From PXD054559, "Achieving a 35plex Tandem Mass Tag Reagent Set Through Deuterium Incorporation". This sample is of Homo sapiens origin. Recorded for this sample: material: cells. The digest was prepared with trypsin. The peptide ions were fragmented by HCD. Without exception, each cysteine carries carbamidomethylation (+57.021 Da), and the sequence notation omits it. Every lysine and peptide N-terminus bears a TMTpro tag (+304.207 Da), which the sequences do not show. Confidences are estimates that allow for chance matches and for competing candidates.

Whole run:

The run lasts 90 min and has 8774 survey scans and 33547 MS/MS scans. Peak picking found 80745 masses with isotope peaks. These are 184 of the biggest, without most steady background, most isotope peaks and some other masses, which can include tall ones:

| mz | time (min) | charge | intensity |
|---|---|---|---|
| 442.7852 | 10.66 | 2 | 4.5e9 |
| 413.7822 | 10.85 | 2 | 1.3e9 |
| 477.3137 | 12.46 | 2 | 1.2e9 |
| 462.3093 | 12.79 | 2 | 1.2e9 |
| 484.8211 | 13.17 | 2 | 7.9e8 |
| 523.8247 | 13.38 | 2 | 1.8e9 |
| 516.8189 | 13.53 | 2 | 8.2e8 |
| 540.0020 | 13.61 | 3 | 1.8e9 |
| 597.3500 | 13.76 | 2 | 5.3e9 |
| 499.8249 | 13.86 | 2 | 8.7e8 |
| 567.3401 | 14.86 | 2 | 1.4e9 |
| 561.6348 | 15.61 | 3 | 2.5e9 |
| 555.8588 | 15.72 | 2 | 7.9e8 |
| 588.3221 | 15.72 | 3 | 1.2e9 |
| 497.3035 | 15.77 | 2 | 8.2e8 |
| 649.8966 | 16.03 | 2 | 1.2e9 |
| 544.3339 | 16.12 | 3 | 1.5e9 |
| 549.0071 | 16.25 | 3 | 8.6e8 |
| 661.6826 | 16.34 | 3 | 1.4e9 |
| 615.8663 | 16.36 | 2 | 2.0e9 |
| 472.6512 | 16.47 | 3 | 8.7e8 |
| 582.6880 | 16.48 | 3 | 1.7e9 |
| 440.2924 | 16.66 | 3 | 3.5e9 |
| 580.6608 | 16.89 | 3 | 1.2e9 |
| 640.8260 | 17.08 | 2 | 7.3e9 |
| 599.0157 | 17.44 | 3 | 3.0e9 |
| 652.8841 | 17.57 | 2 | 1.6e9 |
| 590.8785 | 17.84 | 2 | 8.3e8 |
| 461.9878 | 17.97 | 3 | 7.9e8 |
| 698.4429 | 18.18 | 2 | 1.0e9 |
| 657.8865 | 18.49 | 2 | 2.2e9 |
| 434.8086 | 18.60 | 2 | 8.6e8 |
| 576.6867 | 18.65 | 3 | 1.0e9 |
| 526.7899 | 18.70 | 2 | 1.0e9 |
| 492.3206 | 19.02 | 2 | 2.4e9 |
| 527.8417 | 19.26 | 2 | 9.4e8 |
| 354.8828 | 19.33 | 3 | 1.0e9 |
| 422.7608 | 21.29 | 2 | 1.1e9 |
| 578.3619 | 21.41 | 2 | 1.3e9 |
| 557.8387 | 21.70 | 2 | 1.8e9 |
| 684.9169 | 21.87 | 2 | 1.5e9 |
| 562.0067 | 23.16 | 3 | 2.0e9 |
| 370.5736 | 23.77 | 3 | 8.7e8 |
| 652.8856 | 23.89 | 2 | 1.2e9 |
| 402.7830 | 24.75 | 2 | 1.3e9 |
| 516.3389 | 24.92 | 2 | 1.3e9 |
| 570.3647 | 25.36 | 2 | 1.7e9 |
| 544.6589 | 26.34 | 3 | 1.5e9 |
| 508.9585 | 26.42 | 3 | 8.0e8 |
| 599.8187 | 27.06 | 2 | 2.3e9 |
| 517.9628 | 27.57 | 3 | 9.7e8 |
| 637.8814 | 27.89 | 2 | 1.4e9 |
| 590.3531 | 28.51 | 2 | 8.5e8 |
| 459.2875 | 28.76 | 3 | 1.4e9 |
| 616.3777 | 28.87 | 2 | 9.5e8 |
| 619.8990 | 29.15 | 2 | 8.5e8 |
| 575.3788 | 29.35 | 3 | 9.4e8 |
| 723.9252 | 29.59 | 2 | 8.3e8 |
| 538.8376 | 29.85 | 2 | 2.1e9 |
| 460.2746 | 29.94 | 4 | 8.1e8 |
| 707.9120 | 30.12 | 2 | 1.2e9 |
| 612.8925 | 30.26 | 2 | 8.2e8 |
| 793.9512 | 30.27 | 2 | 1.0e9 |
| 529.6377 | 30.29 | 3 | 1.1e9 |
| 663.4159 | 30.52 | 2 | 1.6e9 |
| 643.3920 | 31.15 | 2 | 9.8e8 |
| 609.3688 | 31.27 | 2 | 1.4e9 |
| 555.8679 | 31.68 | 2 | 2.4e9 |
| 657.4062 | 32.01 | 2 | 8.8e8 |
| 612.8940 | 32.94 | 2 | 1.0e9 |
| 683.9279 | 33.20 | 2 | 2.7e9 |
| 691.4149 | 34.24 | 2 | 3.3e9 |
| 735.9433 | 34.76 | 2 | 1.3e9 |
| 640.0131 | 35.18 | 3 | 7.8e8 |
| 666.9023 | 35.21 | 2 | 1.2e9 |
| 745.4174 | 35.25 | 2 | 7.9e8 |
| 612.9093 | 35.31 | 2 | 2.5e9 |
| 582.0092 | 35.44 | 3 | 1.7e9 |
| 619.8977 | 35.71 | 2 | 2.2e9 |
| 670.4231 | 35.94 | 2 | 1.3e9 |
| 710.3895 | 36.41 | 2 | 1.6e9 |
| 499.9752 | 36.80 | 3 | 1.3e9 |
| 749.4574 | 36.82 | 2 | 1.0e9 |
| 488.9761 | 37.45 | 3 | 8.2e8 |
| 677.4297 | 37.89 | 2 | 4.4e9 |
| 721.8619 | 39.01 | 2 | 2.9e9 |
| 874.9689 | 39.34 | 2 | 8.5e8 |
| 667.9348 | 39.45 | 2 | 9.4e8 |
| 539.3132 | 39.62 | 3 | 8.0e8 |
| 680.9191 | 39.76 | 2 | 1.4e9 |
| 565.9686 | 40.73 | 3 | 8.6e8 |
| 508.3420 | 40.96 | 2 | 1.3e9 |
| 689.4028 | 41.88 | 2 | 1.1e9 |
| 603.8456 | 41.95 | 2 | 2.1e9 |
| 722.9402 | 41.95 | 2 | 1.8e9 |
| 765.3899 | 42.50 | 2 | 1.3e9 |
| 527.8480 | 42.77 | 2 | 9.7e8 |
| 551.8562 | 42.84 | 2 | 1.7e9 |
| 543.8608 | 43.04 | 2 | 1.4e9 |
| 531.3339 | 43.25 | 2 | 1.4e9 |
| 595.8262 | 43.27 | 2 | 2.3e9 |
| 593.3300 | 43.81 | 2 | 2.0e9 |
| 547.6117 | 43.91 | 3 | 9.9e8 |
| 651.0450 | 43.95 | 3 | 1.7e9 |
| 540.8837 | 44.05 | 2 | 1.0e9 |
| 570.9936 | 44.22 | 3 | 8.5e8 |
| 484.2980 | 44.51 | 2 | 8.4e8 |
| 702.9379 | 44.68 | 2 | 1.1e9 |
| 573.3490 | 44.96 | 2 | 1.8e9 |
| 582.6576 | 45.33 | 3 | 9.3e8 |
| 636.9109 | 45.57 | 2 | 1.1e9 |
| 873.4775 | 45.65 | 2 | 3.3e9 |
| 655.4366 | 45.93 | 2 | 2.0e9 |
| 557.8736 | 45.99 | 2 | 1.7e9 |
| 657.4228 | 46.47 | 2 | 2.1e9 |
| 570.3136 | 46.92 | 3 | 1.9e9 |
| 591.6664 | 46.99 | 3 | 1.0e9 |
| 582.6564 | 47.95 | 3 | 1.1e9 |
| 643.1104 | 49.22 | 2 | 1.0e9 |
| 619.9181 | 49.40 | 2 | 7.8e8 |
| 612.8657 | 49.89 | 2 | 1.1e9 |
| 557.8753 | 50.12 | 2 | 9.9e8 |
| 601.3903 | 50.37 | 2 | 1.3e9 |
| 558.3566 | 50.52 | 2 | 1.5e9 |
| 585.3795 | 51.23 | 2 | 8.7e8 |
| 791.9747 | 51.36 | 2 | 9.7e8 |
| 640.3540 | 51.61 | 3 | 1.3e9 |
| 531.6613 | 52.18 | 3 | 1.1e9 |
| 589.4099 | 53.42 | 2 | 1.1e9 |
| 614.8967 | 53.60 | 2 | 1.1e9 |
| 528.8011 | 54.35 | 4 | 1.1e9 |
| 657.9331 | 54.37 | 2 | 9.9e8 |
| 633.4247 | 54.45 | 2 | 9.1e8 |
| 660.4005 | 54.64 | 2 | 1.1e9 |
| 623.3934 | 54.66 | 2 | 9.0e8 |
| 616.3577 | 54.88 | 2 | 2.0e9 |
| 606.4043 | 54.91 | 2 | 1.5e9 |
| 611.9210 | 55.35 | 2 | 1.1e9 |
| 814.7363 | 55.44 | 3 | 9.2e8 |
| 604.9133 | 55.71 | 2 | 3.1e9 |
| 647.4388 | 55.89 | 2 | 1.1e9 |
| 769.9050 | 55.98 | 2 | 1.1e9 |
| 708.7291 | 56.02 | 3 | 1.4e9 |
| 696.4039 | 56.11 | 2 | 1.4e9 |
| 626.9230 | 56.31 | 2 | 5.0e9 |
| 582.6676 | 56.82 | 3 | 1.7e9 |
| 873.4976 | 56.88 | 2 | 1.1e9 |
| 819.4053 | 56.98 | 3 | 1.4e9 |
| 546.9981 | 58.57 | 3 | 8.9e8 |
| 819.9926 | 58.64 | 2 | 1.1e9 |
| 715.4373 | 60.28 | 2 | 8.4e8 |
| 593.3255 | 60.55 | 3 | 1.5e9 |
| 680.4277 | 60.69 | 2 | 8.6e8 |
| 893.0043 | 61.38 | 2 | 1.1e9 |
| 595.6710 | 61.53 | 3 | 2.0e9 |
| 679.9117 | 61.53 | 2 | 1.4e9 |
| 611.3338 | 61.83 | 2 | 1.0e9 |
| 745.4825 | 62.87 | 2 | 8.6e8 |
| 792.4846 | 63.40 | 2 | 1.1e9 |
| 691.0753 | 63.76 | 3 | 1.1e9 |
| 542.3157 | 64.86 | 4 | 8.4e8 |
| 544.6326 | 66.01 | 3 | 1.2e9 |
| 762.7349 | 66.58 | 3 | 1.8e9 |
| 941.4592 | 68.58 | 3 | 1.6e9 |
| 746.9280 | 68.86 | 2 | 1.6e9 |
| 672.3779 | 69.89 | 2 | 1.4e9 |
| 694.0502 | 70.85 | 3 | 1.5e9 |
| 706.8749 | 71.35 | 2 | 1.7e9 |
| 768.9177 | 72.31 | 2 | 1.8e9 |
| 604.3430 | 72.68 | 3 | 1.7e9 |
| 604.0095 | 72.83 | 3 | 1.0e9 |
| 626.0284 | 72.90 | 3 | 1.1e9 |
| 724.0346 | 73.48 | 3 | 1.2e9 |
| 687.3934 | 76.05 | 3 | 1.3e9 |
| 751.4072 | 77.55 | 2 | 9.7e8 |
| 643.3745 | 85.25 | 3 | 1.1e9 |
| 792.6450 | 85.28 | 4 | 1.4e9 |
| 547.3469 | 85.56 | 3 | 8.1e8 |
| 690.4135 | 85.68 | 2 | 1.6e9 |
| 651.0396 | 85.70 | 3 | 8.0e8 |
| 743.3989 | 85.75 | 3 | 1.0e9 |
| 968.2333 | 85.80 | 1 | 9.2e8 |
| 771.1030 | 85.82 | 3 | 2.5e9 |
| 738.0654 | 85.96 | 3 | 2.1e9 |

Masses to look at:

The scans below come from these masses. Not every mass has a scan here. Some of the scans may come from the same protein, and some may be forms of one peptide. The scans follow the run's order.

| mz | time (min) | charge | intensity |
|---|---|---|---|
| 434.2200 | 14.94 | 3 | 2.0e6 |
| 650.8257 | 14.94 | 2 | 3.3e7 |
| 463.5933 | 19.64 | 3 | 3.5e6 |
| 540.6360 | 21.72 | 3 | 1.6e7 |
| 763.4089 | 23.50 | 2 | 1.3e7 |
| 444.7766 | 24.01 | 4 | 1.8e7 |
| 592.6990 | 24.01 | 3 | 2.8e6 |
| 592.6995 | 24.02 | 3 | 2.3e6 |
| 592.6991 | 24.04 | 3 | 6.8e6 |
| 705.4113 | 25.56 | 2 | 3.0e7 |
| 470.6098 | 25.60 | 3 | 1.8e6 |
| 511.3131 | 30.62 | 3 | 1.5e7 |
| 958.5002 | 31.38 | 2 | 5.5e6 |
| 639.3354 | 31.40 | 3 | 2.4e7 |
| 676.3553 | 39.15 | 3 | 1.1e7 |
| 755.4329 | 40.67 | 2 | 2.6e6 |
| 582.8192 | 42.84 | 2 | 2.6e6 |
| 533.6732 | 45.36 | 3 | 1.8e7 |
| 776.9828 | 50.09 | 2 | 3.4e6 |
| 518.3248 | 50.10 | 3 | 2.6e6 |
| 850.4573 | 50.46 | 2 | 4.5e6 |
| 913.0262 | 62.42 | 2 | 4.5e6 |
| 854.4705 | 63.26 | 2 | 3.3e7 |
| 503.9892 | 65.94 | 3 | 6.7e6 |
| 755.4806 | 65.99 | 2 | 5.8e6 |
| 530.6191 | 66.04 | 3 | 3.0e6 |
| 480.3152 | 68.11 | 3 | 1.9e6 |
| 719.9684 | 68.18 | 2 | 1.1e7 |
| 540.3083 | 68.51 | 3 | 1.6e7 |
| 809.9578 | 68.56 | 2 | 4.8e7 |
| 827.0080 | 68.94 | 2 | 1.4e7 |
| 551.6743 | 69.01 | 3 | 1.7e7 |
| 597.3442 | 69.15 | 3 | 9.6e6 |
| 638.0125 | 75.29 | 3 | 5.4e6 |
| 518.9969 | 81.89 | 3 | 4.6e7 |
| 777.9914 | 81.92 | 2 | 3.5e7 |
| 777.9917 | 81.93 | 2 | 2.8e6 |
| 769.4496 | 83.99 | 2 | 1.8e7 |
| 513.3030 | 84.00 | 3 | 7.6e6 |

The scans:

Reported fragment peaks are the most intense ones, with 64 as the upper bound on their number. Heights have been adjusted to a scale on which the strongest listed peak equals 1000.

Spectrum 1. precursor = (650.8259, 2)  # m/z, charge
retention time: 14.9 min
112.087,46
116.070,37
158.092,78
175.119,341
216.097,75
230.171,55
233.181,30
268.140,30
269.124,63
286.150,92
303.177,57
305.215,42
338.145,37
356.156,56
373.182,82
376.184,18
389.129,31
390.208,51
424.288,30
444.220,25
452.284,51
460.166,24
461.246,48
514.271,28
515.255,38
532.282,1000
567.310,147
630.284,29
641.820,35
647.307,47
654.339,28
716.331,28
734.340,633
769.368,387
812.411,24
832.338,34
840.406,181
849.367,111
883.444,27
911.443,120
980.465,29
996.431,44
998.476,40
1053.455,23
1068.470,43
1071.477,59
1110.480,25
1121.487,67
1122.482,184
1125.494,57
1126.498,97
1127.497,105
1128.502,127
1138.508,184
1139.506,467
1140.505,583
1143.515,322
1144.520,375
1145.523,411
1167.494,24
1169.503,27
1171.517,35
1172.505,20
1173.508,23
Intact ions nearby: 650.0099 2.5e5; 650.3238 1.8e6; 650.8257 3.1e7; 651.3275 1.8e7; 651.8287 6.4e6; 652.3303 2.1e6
Peak identities:
532.282 y5+
734.340 y7+
769.368 b4+
175.119 y1+
840.406 b5+
567.310 b2+
911.443 b6+
849.367 y8+
286.150 y2-NH3+
373.182 y3-NH3+
158.092 y1-NH3+
216.097 int(SQ)
303.177 y2+
390.208 y3+
452.284 b1+
461.246 y4+
647.307 y6+
112.087 immonium R-NH3
305.215 tag ion
998.476 b7+
515.255 y5-NH3+
641.820 parent-H2O++
832.338 y8-NH3+
389.129 int(DSDA)
424.288 a1+
980.465 b7-H2O+
630.284 y6-NH3+
654.339 b3+
716.331 y7-H2O+
514.271 y5-H2O+
883.444 a6+
444.220 y4-NH3+
812.411 a5+
First choice: FDSDAASQR
Confidence: near certain

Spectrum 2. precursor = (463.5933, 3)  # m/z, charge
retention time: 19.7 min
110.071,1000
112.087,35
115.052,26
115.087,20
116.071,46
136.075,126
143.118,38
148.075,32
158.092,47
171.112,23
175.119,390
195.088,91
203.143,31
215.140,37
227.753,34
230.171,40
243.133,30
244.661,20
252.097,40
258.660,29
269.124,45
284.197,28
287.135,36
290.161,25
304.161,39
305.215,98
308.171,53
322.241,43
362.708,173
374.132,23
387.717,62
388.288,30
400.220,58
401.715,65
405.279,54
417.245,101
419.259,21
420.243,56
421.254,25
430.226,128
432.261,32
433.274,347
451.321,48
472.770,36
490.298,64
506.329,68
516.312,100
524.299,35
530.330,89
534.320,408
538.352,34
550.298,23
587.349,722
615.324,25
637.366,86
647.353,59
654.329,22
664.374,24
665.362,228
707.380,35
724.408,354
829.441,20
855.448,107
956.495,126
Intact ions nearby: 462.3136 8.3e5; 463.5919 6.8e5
Peak identities:
110.071 immonium H
587.349 y5+
534.320 b2+
175.119 y1+
724.408 y6+
433.274 b1+
665.362 b3+
362.708 y6++
430.226 b5++
956.495 y8+
855.448 y7+
417.245 y3+
516.312 b2-H2O+
305.215 tag ion
195.088 int(HG)
530.330 y4+
637.366 a3+
506.329 a2+
401.715 b4++
647.353 b3-H2O+
400.220 y3-NH3+
405.279 a1+
308.171 int(HGI)
158.092 y1-NH3+
304.161 y2+
143.118 int(GI-CO)
215.140 int(LE-CO)
287.135 y2-NH3+
112.087 immonium R-NH3
707.380 y6-NH3+
243.133 int(LE)
284.197 int(GIL)
421.254 int(HGIL)
171.112 int(GI)
First choice: QTMHGILER
Confidence: near certain

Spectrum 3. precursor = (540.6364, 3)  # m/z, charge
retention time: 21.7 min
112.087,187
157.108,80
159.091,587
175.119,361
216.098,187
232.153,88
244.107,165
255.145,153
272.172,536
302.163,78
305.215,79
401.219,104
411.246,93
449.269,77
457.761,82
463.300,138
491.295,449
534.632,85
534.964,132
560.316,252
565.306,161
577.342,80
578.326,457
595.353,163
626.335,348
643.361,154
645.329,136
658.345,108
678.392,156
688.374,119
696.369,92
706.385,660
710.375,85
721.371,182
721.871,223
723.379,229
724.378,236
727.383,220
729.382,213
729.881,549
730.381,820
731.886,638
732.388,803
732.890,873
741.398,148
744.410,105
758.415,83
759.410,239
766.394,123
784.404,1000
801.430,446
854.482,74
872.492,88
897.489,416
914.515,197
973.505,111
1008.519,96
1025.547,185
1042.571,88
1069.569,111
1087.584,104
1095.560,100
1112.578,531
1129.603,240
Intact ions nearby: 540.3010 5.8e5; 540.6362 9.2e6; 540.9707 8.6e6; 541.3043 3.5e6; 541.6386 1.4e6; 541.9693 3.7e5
Peak identities:
784.404 y7-NH3+
706.385 b3+
159.091 immonium W
272.172 y2+
1112.578 y10-NH3+
578.326 b2+
491.295 b1+
801.430 y7+
897.489 y8-NH3+
175.119 y1+
626.335 y5-NH3+
560.316 b2-H2O+
1129.603 y10+
727.383 y6-NH3+
914.515 y8+
216.098 int(SQ)
112.087 immonium R-NH3
1025.547 y9-NH3+
565.306 y10++
678.392 a3+
643.361 y5+
255.145 y2-NH3+
463.300 a1+
534.964 parent-NH3+++
688.374 b3-H2O+
744.410 y6+
401.219 y7++
411.246 y3-NH3+
1042.571 y9+
534.632 parent-H2O+++
457.761 y8++
157.108 y1-H2O+
305.215 tag ion
First choice: WSQLGTSQRPR
Confidence: near certain

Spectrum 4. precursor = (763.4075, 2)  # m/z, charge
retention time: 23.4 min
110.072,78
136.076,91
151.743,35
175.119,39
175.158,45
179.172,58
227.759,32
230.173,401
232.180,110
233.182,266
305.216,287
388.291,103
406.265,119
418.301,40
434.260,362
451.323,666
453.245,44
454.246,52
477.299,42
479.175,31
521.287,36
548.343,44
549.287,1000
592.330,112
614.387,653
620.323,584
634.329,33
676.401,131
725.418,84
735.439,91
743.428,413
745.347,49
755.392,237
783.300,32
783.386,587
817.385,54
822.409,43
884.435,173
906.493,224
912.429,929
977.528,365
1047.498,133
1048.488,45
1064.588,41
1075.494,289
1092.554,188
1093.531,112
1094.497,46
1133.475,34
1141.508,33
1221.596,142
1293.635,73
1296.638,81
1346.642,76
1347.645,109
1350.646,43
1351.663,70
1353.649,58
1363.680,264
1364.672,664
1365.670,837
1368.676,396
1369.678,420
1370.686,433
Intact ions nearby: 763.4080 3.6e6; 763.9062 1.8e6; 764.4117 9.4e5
Peak identities:
549.287 b2+
912.429 b5+
451.323 y1+
614.387 y2+
783.386 b4+
620.323 b3+
743.428 y3+
977.528 y5+
434.260 b1+
1075.494 b6+
305.216 tag ion
755.392 a4+
906.493 y4+
1092.554 y6+
884.435 a5+
1047.498 a6+
406.265 a1+
592.330 a3+
136.076 immonium Y
725.418 y3-H2O+
521.287 a2+
479.175 int(DAYE)
First choice: EDAYEYK
Confidence: near certain

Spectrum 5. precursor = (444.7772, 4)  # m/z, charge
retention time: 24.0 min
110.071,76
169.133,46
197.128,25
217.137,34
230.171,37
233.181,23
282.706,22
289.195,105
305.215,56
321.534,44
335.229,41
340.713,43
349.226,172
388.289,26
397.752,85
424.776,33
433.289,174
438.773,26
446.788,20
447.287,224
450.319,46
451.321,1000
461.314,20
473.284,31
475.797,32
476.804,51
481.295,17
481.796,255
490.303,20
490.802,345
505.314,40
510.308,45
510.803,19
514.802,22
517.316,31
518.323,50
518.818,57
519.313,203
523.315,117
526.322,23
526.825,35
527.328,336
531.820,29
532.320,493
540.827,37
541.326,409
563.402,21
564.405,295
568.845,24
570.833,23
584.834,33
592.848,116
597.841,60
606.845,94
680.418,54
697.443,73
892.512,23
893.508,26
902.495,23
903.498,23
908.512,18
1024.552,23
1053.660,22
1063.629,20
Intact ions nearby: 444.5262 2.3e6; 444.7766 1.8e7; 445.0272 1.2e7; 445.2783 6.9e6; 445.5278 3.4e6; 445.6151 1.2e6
Peak identities:
451.321 y1+
532.320 b7-H2O++
541.326 b7++
490.802 b6++
564.405 y2+
481.796 b6-H2O++
447.287 b5++
349.226 b3++
606.845 b8++
397.752 b4++
110.071 immonium H
697.443 b3+
597.841 b8-H2O++
305.215 tag ion
680.418 b3-NH3+
169.133 int(PV-CO)
340.713 b3-NH3++
438.773 b5-NH3++
197.128 int(PV)
282.706 y2++
461.314 b1+
1063.629 b7-H2O+
First choice: RVHPVSTMIK
Confidence: near certain

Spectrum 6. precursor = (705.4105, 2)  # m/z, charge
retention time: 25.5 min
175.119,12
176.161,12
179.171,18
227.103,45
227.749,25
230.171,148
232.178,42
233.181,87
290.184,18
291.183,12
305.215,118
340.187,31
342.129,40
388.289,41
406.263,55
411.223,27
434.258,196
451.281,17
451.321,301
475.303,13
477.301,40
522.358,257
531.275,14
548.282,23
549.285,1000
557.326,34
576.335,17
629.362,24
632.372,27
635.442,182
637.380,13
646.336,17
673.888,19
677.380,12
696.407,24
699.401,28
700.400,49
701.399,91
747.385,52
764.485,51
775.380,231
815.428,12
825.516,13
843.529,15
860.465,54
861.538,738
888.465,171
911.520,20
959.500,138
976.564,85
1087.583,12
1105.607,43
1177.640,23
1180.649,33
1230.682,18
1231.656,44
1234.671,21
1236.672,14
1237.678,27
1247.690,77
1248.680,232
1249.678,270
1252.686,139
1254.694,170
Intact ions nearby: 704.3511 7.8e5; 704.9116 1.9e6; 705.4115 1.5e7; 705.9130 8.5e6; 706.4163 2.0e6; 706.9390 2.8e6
Peak identities:
549.285 b2+
861.538 y5+
451.321 y1+
522.358 y2+
775.380 b4+
434.258 b1+
635.442 y3+
888.465 b5+
959.500 b6+
305.215 tag ion
976.564 y6+
406.263 a1+
860.465 a5+
747.385 a4+
764.485 y4+
227.103 int(PE)
342.129 int(DPE)
340.187 int(PEL)
411.223 int(PELA)
696.407 parent-H2O++
646.336 b3+
843.529 y5-H2O+
531.275 b2-H2O+
First choice: EDPELAK
Confidence: near certain

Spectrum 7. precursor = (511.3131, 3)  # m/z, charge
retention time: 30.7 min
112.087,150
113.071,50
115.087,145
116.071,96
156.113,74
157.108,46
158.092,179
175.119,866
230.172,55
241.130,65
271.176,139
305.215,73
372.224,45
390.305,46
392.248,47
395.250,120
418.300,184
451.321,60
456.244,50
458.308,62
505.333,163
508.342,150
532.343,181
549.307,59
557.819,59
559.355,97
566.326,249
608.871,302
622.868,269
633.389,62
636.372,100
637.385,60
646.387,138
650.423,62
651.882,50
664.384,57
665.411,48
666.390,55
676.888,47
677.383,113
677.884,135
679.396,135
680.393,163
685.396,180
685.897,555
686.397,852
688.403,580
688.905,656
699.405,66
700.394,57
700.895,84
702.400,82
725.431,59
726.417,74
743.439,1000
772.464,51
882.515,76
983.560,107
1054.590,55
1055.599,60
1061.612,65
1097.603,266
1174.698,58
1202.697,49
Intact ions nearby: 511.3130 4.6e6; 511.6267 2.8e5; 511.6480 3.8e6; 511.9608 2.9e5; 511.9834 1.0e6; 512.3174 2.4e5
Peak identities:
743.439 y7+
175.119 y1+
622.868 b9++
1097.603 y10-NH3+
566.326 b8++
418.300 b1+
532.343 b2+
158.092 y1-NH3+
112.087 immonium R-NH3
271.176 y2-NH3+
646.387 y6+
395.250 b4++
983.560 y9-NH3+
559.355 y5+
882.515 y8-NH3+
726.417 y7-NH3+
305.215 tag ion
633.389 b3+
458.308 y4+
549.307 y10-NH3++
557.819 y10++
725.431 y7-H2O+
772.464 b4-NH3+
456.244 int(PSTGL)
157.108 y1-H2O+
390.305 a1+
372.224 y7++
First choice: LNTRPSTGLLR
Confidence: near certain

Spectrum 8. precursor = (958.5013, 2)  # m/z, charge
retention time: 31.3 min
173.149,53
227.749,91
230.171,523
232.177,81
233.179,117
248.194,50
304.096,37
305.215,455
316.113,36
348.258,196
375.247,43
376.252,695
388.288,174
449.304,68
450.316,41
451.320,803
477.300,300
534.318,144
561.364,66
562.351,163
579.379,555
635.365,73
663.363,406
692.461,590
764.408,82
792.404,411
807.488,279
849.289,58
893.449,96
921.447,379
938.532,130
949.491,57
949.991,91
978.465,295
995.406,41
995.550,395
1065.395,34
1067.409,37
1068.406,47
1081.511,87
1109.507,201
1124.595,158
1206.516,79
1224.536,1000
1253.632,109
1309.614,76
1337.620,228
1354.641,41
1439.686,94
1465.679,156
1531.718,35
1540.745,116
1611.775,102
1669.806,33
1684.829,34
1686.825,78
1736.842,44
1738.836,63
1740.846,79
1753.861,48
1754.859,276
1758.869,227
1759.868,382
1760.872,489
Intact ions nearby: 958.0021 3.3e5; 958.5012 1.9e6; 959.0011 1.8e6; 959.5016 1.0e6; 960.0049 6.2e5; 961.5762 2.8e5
Peak identities:
1224.536 b9+
451.320 y1+
376.252 b1+
692.461 y3+
579.379 y2+
305.215 tag ion
792.404 b5+
663.363 b4+
995.550 y6+
921.447 b6+
477.300 b2+
978.465 b7+
807.488 y4+
1337.620 b10+
1109.507 b8+
348.258 a1+
562.351 y2-NH3+
1124.595 y7+
1465.679 b11+
534.318 b3+
938.532 y5+
1540.745 y11+
1253.632 y8+
893.449 a6+
1439.686 y10+
949.991 parent-NH3++
1081.511 a8+
764.408 a5+
1206.516 b9-H2O+
635.365 a4+
449.304 a2+
561.364 y2-H2O+
949.491 parent-H2O++
304.096 int(GMD)
316.113 int(GEE)
First choice: ATGEEEGMDIQK
Confidence: near certain

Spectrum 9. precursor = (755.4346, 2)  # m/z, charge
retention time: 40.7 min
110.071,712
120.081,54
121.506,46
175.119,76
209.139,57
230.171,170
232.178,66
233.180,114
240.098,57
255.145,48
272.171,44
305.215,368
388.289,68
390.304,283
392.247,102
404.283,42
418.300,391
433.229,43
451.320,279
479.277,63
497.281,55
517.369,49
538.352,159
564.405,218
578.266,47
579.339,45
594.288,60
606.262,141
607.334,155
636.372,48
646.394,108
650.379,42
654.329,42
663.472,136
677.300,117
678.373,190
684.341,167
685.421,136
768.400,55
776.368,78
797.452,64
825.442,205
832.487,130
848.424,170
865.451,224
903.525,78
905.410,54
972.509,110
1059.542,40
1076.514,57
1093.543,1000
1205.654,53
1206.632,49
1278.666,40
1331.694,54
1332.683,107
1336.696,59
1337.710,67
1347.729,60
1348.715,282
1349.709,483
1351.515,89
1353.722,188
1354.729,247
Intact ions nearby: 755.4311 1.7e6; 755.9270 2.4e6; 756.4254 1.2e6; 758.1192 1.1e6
Peak identities:
305.215 tag ion
451.320 y1+
825.442 b5+
678.373 b4+
538.352 y2+
607.334 b3+
685.421 y3+
832.487 y4+
972.509 b6+
392.247 b1+
903.525 y5+
797.452 a5+
479.277 b2+
120.081 immonium F
579.339 a3+
650.379 a4+
1059.542 b7+
First choice: SSQAFFSK
Confidence: near certain

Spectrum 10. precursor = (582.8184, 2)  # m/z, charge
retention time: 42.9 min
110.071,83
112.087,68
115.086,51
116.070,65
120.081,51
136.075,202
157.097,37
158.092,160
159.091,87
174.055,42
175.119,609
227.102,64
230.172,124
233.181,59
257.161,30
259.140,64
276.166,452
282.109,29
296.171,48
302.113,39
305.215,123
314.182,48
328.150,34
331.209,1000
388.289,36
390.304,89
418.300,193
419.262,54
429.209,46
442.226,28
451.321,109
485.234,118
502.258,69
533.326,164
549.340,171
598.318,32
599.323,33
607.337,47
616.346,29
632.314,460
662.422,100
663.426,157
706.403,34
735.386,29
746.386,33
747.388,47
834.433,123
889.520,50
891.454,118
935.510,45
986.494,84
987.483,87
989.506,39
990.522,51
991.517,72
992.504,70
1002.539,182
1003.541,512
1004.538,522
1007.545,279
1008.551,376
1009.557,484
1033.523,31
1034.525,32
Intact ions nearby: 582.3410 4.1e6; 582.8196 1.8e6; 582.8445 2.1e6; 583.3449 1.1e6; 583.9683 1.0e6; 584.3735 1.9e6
Peak identities:
331.209 y3+
175.119 y1+
632.314 y5+
418.300 b1+
533.326 b2+
158.092 y1-NH3+
834.433 b4+
305.215 tag ion
891.454 b5+
390.304 a1+
159.091 immonium W
112.087 immonium R-NH3
990.522 b6+
314.182 y3-NH3+
429.209 y4-NH3+
257.161 y2-NH3+
First choice: LDWDGVR
Confidence: very likely

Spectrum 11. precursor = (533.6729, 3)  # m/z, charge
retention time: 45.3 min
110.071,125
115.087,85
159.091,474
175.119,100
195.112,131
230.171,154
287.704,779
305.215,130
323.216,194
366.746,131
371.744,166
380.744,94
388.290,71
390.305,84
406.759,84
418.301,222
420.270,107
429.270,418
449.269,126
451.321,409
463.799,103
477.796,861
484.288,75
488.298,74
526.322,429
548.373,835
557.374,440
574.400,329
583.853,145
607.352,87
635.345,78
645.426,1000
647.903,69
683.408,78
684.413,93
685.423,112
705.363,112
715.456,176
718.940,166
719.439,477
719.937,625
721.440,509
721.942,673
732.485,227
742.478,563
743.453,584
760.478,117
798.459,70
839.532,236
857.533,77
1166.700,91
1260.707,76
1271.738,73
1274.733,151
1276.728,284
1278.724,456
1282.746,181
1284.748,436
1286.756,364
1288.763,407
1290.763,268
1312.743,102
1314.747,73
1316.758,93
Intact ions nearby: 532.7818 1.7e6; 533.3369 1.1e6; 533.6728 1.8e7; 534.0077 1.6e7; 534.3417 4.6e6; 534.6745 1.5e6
Peak identities:
645.426 y3+
477.796 b5++
548.373 y2+
287.704 b2++
743.453 b3-NH3+
742.478 y4+
159.091 immonium W
557.374 b2-NH3+
526.322 b6++
429.270 b4++
451.321 y1+
574.400 b2+
839.532 y5+
732.485 a3+
418.301 b1+
323.216 y3++
371.744 y4++
195.112 int(PP)
305.215 tag ion
760.478 b3+
420.270 y5++
380.744 b3++
390.305 a1+
857.533 b4+
First choice: LRWPPPPK
Confidence: near certain

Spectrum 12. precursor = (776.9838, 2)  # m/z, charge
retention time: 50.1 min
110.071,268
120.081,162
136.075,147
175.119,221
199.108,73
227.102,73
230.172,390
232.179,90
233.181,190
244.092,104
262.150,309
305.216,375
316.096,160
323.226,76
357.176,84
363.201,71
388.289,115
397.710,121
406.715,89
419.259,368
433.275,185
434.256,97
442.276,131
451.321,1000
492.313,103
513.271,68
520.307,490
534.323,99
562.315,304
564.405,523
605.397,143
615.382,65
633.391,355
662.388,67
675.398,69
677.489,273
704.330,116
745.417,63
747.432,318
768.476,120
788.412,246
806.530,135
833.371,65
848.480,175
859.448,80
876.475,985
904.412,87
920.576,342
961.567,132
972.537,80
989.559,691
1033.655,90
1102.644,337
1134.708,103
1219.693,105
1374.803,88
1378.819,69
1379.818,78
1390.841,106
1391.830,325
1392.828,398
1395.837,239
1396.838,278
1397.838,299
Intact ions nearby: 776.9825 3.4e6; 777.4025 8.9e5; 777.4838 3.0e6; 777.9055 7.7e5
Peak identities:
451.321 y1+
876.475 b5+
989.559 b6+
564.405 y2+
520.307 b2+
305.216 tag ion
419.259 b1+
633.391 b3+
920.576 y5+
1102.644 b7+
747.432 b4+
677.489 y3+
848.480 a5+
605.397 a3+
806.530 y4+
961.567 a6+
768.476 parent-NH3++
244.092 int(NE)
492.313 a2+
1134.708 y7+
1033.655 y6+
357.176 int(INE)
859.448 b5-NH3+
972.537 b6-NH3+
615.382 b3-H2O+
First choice: NTINEIIK
Confidence: near certain

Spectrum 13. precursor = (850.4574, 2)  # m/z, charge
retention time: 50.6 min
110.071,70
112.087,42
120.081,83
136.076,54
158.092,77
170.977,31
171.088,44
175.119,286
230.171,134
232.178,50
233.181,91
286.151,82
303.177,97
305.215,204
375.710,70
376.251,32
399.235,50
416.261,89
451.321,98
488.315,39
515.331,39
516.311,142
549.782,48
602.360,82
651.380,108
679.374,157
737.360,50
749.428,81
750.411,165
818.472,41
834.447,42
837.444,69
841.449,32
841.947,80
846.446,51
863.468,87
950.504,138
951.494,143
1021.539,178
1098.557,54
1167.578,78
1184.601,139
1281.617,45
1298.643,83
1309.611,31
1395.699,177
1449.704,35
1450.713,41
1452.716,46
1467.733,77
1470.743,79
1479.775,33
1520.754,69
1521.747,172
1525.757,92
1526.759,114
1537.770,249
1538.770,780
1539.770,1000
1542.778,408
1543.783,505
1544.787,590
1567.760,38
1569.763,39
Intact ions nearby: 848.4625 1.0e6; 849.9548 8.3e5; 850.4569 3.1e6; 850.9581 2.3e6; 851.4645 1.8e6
Peak identities:
175.119 y1+
305.215 tag ion
1021.539 y10+
750.411 b4+
679.374 b3+
951.494 b6+
516.311 b2+
1184.601 y11+
950.504 y9+
651.380 a3+
303.177 y3+
416.261 y4+
863.468 y8+
1298.643 y12+
120.081 immonium F
286.151 y3-NH3+
602.360 y6+
749.428 y7+
841.947 parent-NH3++
1167.578 b8-H2O+
158.092 y1-NH3+
837.444 b5+
136.076 immonium Y
1098.557 b7+
846.446 y8-NH3+
399.235 y4-NH3+
1281.617 y12-NH3+
112.087 immonium R-NH3
515.331 y5+
488.315 a2+
841.449 parent-H2O++
First choice: PNYASNFSVIGAR
Confidence: near certain

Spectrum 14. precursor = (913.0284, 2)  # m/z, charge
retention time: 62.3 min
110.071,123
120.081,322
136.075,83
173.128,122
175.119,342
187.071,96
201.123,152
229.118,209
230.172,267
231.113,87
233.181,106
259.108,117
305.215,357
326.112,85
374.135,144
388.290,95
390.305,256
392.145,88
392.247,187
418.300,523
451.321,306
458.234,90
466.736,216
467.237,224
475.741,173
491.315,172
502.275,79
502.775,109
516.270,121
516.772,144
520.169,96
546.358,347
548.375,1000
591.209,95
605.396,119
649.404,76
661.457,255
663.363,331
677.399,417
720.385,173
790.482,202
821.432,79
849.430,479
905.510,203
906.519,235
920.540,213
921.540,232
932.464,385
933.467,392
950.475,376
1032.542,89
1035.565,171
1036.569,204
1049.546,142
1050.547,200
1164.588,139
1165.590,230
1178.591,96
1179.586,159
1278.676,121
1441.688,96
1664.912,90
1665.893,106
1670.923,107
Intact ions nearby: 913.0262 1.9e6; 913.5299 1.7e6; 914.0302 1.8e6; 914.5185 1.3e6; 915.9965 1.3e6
Peak identities:
548.375 y2+
418.300 b1+
677.399 b3+
305.215 tag ion
546.358 b2+
451.321 y1+
390.305 a1+
661.457 y3+
906.519 b5+ isotope
921.540 y6+ isotope
920.540 y6+
1036.569 y7+ isotope
905.510 b5+
790.482 b4+
1035.565 y7+
1164.588 b8+
1032.542 b7-NH3+
649.404 a3+
First choice: IQMIN(+0.98)GSDLPK
Confidence: near certain

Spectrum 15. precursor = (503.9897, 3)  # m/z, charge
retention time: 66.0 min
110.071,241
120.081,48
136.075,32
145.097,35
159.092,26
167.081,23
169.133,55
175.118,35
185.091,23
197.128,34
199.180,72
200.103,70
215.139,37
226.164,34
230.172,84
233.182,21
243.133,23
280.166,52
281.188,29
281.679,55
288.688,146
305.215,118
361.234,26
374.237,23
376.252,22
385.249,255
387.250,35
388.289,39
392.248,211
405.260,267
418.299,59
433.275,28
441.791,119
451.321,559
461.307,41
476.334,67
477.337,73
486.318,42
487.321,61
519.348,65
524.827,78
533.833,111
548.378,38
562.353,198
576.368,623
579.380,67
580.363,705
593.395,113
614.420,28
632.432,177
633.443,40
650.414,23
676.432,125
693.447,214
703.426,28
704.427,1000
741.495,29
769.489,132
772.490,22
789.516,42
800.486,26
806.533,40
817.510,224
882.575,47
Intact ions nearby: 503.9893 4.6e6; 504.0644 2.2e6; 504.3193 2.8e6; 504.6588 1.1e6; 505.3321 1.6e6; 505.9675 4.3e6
Peak identities:
704.427 b4+
580.363 y2+
576.368 b3+
451.321 y1+
817.510 b5+
693.447 y3+
392.248 b1+
562.353 y2-H2O+
676.432 a4+
305.215 tag ion
477.337 a2+
200.103 int(AQ)
487.321 b2-H2O+
281.679 y2-H2O++
789.516 a5+
806.533 y4+
548.378 a3+
215.139 int(IE-CO)
226.164 y1++
800.486 b5-NH3+
243.133 int(IE)
First choice: SIAQLIEK
Confidence: near certain

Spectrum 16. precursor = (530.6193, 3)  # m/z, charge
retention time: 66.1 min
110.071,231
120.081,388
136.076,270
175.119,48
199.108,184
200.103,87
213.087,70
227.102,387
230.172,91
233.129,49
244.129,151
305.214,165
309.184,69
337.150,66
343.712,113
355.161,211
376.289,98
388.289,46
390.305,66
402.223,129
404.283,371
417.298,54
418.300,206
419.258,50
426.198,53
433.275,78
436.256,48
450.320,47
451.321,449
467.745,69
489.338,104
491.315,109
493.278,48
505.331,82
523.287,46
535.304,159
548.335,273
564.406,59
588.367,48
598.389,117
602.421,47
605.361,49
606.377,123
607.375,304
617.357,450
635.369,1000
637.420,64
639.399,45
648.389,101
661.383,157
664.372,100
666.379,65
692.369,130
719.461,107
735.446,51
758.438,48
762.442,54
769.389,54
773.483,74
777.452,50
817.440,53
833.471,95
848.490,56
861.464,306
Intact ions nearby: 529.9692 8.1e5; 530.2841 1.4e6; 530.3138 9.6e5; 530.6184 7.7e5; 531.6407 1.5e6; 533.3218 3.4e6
Peak identities: no assignments
First choice: no confident match

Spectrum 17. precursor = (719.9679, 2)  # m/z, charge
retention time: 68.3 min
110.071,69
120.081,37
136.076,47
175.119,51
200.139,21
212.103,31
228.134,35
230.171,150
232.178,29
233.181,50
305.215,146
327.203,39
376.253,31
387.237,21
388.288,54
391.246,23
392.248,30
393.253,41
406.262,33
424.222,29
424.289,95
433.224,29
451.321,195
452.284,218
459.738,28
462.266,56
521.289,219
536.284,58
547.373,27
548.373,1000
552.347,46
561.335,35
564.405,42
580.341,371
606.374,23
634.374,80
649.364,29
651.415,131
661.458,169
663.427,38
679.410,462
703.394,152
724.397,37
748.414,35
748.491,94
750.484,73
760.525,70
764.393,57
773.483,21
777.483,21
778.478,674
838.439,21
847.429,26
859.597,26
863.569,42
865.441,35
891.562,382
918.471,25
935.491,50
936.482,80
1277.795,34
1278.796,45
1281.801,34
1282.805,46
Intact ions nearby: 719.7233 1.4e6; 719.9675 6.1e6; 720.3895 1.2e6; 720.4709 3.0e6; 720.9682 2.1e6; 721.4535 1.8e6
Peak identities:
548.373 y2+
778.478 b4+
679.410 b3+
891.562 b5+
580.341 b2+
452.284 b1+
451.321 y1+
661.458 y3+
305.215 tag ion
651.415 a3+
424.289 a1+
750.484 a4+
760.525 y4+
552.347 a2+
863.569 a5+
327.203 int(QVV)
120.081 immonium F
228.134 int(QV)
859.597 y5+
200.139 int(QV-CO)
First choice: FQVVIPK
Confidence: near certain

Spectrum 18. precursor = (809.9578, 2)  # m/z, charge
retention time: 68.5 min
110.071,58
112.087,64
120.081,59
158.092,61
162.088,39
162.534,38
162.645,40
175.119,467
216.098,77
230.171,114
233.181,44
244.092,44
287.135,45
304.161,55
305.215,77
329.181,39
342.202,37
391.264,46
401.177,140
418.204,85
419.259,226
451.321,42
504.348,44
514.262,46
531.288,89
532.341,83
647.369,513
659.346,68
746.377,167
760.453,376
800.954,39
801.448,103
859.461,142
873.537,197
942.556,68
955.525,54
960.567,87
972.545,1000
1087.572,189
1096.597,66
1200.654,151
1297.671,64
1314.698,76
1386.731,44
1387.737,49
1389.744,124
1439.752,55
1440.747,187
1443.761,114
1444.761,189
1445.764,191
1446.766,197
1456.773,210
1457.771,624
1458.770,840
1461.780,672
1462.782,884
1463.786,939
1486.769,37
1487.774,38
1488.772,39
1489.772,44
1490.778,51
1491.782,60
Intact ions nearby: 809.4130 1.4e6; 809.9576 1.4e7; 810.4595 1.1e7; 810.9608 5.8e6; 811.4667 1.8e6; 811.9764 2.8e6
Peak identities:
972.545 y8+
647.369 b3+
175.119 y1+
760.453 b4+
419.259 b1+
873.537 b5+
1087.572 y9+
746.377 y6+
1200.654 y10+
859.461 y7+
401.177 y3-NH3+
801.448 parent-NH3++
531.288 y4+
960.567 b6+
418.204 y3+
532.341 b2+
305.215 tag ion
216.098 int(SQ)
942.556 b6-H2O+
659.346 y5+
112.087 immonium R-NH3
158.092 y1-NH3+
304.161 y2+
955.525 y8-NH3+
514.262 y4-NH3+
391.264 a1+
287.135 y2-NH3+
504.348 a2+
244.092 int(NE)
329.181 int(LSQ)
800.954 parent-H2O++
342.202 int(LDL)
First choice: NLDLLSQLNER
Confidence: near certain

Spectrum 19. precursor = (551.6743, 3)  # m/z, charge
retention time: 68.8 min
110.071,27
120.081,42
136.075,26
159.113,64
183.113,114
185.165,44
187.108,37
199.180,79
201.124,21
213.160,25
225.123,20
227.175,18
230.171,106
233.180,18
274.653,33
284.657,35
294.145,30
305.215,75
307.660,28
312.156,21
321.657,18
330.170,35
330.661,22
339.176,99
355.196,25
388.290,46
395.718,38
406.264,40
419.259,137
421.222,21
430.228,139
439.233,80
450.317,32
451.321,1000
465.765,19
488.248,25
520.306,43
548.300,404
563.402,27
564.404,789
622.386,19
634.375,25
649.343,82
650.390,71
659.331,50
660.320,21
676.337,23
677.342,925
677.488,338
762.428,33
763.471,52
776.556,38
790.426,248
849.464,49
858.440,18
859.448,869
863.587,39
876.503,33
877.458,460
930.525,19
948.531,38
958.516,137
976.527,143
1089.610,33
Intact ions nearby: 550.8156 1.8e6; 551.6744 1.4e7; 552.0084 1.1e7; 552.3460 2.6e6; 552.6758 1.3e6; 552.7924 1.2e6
Peak identities:
451.321 y1+
677.342 b3+
859.448 b5-H2O+
564.404 y2+
877.458 b5+
548.300 b2+
677.488 y3+
790.426 b4+
976.527 b6+
958.516 b6-H2O+
419.259 b1+
183.113 int(LS-H2O)
649.343 a3+
199.180 int(LL-CO)
305.215 tag ion
159.113 int(SV-CO)
659.331 b3-H2O+
849.464 a5+
185.165 int(VL-CO)
520.306 a2+
863.587 y5+
776.556 y4+
948.531 a6+
187.108 int(SV)
1089.610 b7+
762.428 a4+
213.160 int(VL)
201.124 int(LS)
660.320 b3-NH3+
227.175 int(LL)
First choice: NEELSVLLK
Confidence: near certain

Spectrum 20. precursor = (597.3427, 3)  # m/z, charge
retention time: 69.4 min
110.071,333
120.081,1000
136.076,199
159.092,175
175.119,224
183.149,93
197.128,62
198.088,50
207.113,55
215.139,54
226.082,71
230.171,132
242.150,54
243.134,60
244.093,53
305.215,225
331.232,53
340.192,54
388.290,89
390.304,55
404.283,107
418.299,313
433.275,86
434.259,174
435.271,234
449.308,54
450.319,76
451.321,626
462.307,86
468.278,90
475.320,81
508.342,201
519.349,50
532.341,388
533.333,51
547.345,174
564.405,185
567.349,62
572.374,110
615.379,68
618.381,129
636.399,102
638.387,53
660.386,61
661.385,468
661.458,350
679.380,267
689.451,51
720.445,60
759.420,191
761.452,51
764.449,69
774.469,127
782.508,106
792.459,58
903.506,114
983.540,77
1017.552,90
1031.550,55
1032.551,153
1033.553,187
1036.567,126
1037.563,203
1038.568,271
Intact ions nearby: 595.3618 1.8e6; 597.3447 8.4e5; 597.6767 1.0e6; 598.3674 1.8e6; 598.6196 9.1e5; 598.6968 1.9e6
Peak identities:
120.081 immonium F
451.321 y1+
532.341 b3+
679.380 b4+
305.215 tag ion
508.342 y2+
404.283 b1+
636.399 y3+
475.320 b2+
615.379 b4-CH4SO+
792.459 b5+
First choice: VAGM(+15.99)LQSFQGK
Confidence: near certain

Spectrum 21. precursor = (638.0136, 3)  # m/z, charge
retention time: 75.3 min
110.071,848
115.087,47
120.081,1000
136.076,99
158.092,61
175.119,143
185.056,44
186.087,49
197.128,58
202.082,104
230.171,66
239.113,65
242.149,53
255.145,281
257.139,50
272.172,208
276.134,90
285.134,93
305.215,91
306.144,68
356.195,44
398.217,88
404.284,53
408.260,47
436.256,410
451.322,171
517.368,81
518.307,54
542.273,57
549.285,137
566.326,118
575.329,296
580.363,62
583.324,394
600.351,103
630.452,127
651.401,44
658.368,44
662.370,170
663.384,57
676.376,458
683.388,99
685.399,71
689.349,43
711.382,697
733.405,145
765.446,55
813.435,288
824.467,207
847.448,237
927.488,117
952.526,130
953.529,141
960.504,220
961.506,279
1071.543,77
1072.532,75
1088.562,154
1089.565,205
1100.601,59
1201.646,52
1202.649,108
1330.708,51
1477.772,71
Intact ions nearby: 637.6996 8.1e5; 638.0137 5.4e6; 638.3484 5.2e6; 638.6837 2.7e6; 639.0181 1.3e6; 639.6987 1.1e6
Peak identities:
120.081 immonium F
110.071 immonium H
711.382 b3+
676.376 y6+
436.256 b1+
583.324 b2+
575.329 y5+
813.435 y7+
255.145 y2-NH3+
960.504 y8+
272.172 y2+
824.467 b4+
1089.565 y9+ isotope
1088.562 y9+
175.119 y1+
953.529 b5+ isotope
952.526 b5+
683.388 a3+
285.134 int(FH)
305.215 tag ion
276.134 int(FQ)
398.217 y7-H2O++
1071.543 y9-NH3+
306.144 int(TGF)
239.113 int(HT)
158.092 y1-NH3+
197.128 int(VP)
518.307 y4+
242.149 int(QI)
1201.646 y10+
257.139 int(FH-CO)
408.260 a1+
658.368 y6-H2O+
689.349 b9-NH3++
First choice: MFQIQFHTGFVPR
Confidence: near certain

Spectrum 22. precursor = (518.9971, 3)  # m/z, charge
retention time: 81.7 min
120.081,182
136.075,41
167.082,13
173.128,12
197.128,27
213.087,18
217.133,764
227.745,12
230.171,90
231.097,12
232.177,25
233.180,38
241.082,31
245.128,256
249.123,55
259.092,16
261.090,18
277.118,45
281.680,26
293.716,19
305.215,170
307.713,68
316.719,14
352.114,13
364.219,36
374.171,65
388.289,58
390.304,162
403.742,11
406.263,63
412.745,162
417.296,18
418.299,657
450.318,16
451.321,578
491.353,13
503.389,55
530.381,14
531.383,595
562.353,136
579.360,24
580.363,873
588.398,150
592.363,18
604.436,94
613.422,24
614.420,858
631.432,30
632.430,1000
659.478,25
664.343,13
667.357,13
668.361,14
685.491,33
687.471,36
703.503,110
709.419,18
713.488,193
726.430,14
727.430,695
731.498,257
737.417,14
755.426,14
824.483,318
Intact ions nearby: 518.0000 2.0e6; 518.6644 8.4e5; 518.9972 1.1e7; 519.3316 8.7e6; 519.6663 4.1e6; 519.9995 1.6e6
Peak identities:
632.430 b3+
580.363 y2+
614.420 b3-H2O+
217.133 int(PF-CO)
727.430 y3+
418.299 b1+
531.383 b2+
451.321 y1+
824.483 y4+
731.498 b4+
245.128 int(PF)
713.488 b4-H2O+
120.081 immonium F
305.215 tag ion
412.745 y4++
390.304 a1+
562.353 y2-H2O+
703.503 a4+
604.436 a3+
374.171 int(PFE)
249.123 int(FE-CO)
503.389 a2+
277.118 int(FE)
364.219 y3++
197.128 int(VP)
281.680 y2-H2O++
709.419 y3-H2O+
403.742 y4-H2O++
First choice: LLTVPFEK
Confidence: near certain

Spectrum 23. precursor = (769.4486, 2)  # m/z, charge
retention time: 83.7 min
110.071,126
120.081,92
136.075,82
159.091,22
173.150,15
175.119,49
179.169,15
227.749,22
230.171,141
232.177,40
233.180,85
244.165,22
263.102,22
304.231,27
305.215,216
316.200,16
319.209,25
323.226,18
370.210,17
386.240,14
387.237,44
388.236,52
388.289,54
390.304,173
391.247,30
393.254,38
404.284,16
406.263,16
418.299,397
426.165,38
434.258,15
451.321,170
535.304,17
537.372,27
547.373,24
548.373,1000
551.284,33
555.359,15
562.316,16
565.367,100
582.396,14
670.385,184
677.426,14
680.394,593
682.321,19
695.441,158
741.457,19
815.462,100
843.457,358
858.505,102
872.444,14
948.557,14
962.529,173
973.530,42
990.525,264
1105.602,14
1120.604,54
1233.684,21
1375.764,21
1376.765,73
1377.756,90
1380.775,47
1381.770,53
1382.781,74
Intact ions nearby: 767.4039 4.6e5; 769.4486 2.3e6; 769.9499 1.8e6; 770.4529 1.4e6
Peak identities:
548.373 y2+
680.394 b3+
418.299 b1+
843.457 b4+
990.525 b5+
305.215 tag ion
962.529 a5+
390.304 a1+
451.321 y1+
695.441 y3+
858.505 y4+
815.462 a4+
565.367 b2+
120.081 immonium F
136.075 immonium Y
1120.604 y6+
973.530 y5+
426.165 int(FDY)
537.372 a2+
263.102 int(FD)
677.426 y3-H2O+
First choice: LFDYFPK
Confidence: near certain

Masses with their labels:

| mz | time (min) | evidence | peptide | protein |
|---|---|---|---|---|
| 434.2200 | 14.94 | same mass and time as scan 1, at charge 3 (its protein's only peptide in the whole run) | FDSDAASQR | HLA-A (rests on one peptide) |
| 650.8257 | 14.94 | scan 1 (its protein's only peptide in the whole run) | FDSDAASQR | HLA-A (rests on one peptide) |
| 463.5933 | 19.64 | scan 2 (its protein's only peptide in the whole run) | QTMHGILER | TIGAR (rests on one peptide) |
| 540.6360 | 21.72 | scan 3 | WSQLGTSQRPR | SENP3 |
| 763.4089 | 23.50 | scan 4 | EDAYEYK | MPHOSPH10 |
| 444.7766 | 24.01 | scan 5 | RVHPVSTMIK | LDHA |
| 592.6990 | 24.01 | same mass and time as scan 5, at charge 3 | RVHPVSTMIK | LDHA |
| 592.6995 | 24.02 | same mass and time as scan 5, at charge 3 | RVHPVSTMIK | LDHA |
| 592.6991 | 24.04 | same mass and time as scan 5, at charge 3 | RVHPVSTMIK | LDHA |
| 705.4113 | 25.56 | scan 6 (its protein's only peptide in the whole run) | EDPELAK | TRIP12 (rests on one peptide) |
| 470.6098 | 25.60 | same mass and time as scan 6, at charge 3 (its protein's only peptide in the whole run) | EDPELAK | TRIP12 (rests on one peptide) |
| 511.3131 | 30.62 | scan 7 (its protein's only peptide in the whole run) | LNTRPSTGLLR | DOT1L (rests on one peptide) |
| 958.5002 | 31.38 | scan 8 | ATGEEEGMDIQK | LTV1 |
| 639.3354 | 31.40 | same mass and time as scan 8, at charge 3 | ATGEEEGMDIQK | LTV1 |
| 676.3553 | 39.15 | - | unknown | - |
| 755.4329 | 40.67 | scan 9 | SSQAFFSK | MPHOSPH10 |
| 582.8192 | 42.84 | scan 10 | LDWDGVR | LPCAT2 |
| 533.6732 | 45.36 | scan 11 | LRWPPPPK | SENP3 |
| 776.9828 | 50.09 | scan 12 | NTINEIIK | LPCAT2 |
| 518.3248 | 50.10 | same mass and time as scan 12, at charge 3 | NTINEIIK | LPCAT2 |
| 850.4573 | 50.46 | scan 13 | PNYASNFSVIGAR | GAK |
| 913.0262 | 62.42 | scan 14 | IQMIN(+0.98)GSDLPK | LTV1 |
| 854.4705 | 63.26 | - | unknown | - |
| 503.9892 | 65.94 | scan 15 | SIAQLIEK | CIP2A |
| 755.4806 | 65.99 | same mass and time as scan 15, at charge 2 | SIAQLIEK | CIP2A |
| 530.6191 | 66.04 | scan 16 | unknown | - |
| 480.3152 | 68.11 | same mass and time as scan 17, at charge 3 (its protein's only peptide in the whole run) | FQVVIPK | TRAPPC6A (rests on one peptide) |
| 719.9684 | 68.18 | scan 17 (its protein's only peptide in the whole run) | FQVVIPK | TRAPPC6A (rests on one peptide) |
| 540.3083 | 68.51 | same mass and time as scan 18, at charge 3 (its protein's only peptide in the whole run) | NLDLLSQLNER | RABGEF1 (rests on one peptide) |
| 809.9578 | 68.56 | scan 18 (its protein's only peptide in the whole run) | NLDLLSQLNER | RABGEF1 (rests on one peptide) |
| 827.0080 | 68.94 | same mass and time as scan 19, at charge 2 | NEELSVLLK | CIP2A |
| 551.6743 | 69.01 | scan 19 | NEELSVLLK | CIP2A |
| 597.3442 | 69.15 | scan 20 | VAGM(+15.99)LQSFQGK | NDUFS1 |
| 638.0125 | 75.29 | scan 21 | MFQIQFHTGFVPR | GAK |
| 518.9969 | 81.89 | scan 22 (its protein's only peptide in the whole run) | LLTVPFEK | PGLS (rests on one peptide) |
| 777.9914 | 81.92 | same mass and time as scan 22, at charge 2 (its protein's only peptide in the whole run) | LLTVPFEK | PGLS (rests on one peptide) |
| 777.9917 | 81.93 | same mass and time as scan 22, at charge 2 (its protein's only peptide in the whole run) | LLTVPFEK | PGLS (rests on one peptide) |
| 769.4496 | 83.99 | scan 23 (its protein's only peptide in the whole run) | LFDYFPK | CYC1 (rests on one peptide) |
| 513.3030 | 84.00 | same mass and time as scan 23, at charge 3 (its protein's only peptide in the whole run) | LFDYFPK | CYC1 (rests on one peptide) |

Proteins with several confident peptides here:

- Scans 3 and 11: 2 peptides of Sentrin-specific protease 3 (SENP3, Q9H4L4). These scans cover residues 32-39 and 102-112 of its 574 residues.
- Scans 4 and 9: 2 peptides of U3 small nucleolar ribonucleoprotein protein MPP10 (MPHOSPH10, O00566). These scans cover residues 449-455 and 642-649 of its 681 residues.
- Scans 8 and 14: 2 peptides of Protein LTV1 homolog (LTV1, Q96GA3). These scans cover residues 170-181 and 402-412 of its 475 residues.
- Scans 10 and 12: 2 peptides of Lysophosphatidylcholine acyltransferase 2 (LPCAT2, Q7L5N7). These scans cover residues 197-204 and 355-361 of its 544 residues.
- Scans 13 and 21: 2 peptides of Cyclin-G-associated kinase (GAK, O14976). These scans cover residues 664-676 and 1147-1159 of its 1311 residues.
- Scans 15 and 19: 2 peptides of Protein CIP2A (CIP2A, Q8TCG1). These scans cover residues 686-694 and 776-783 of its 905 residues.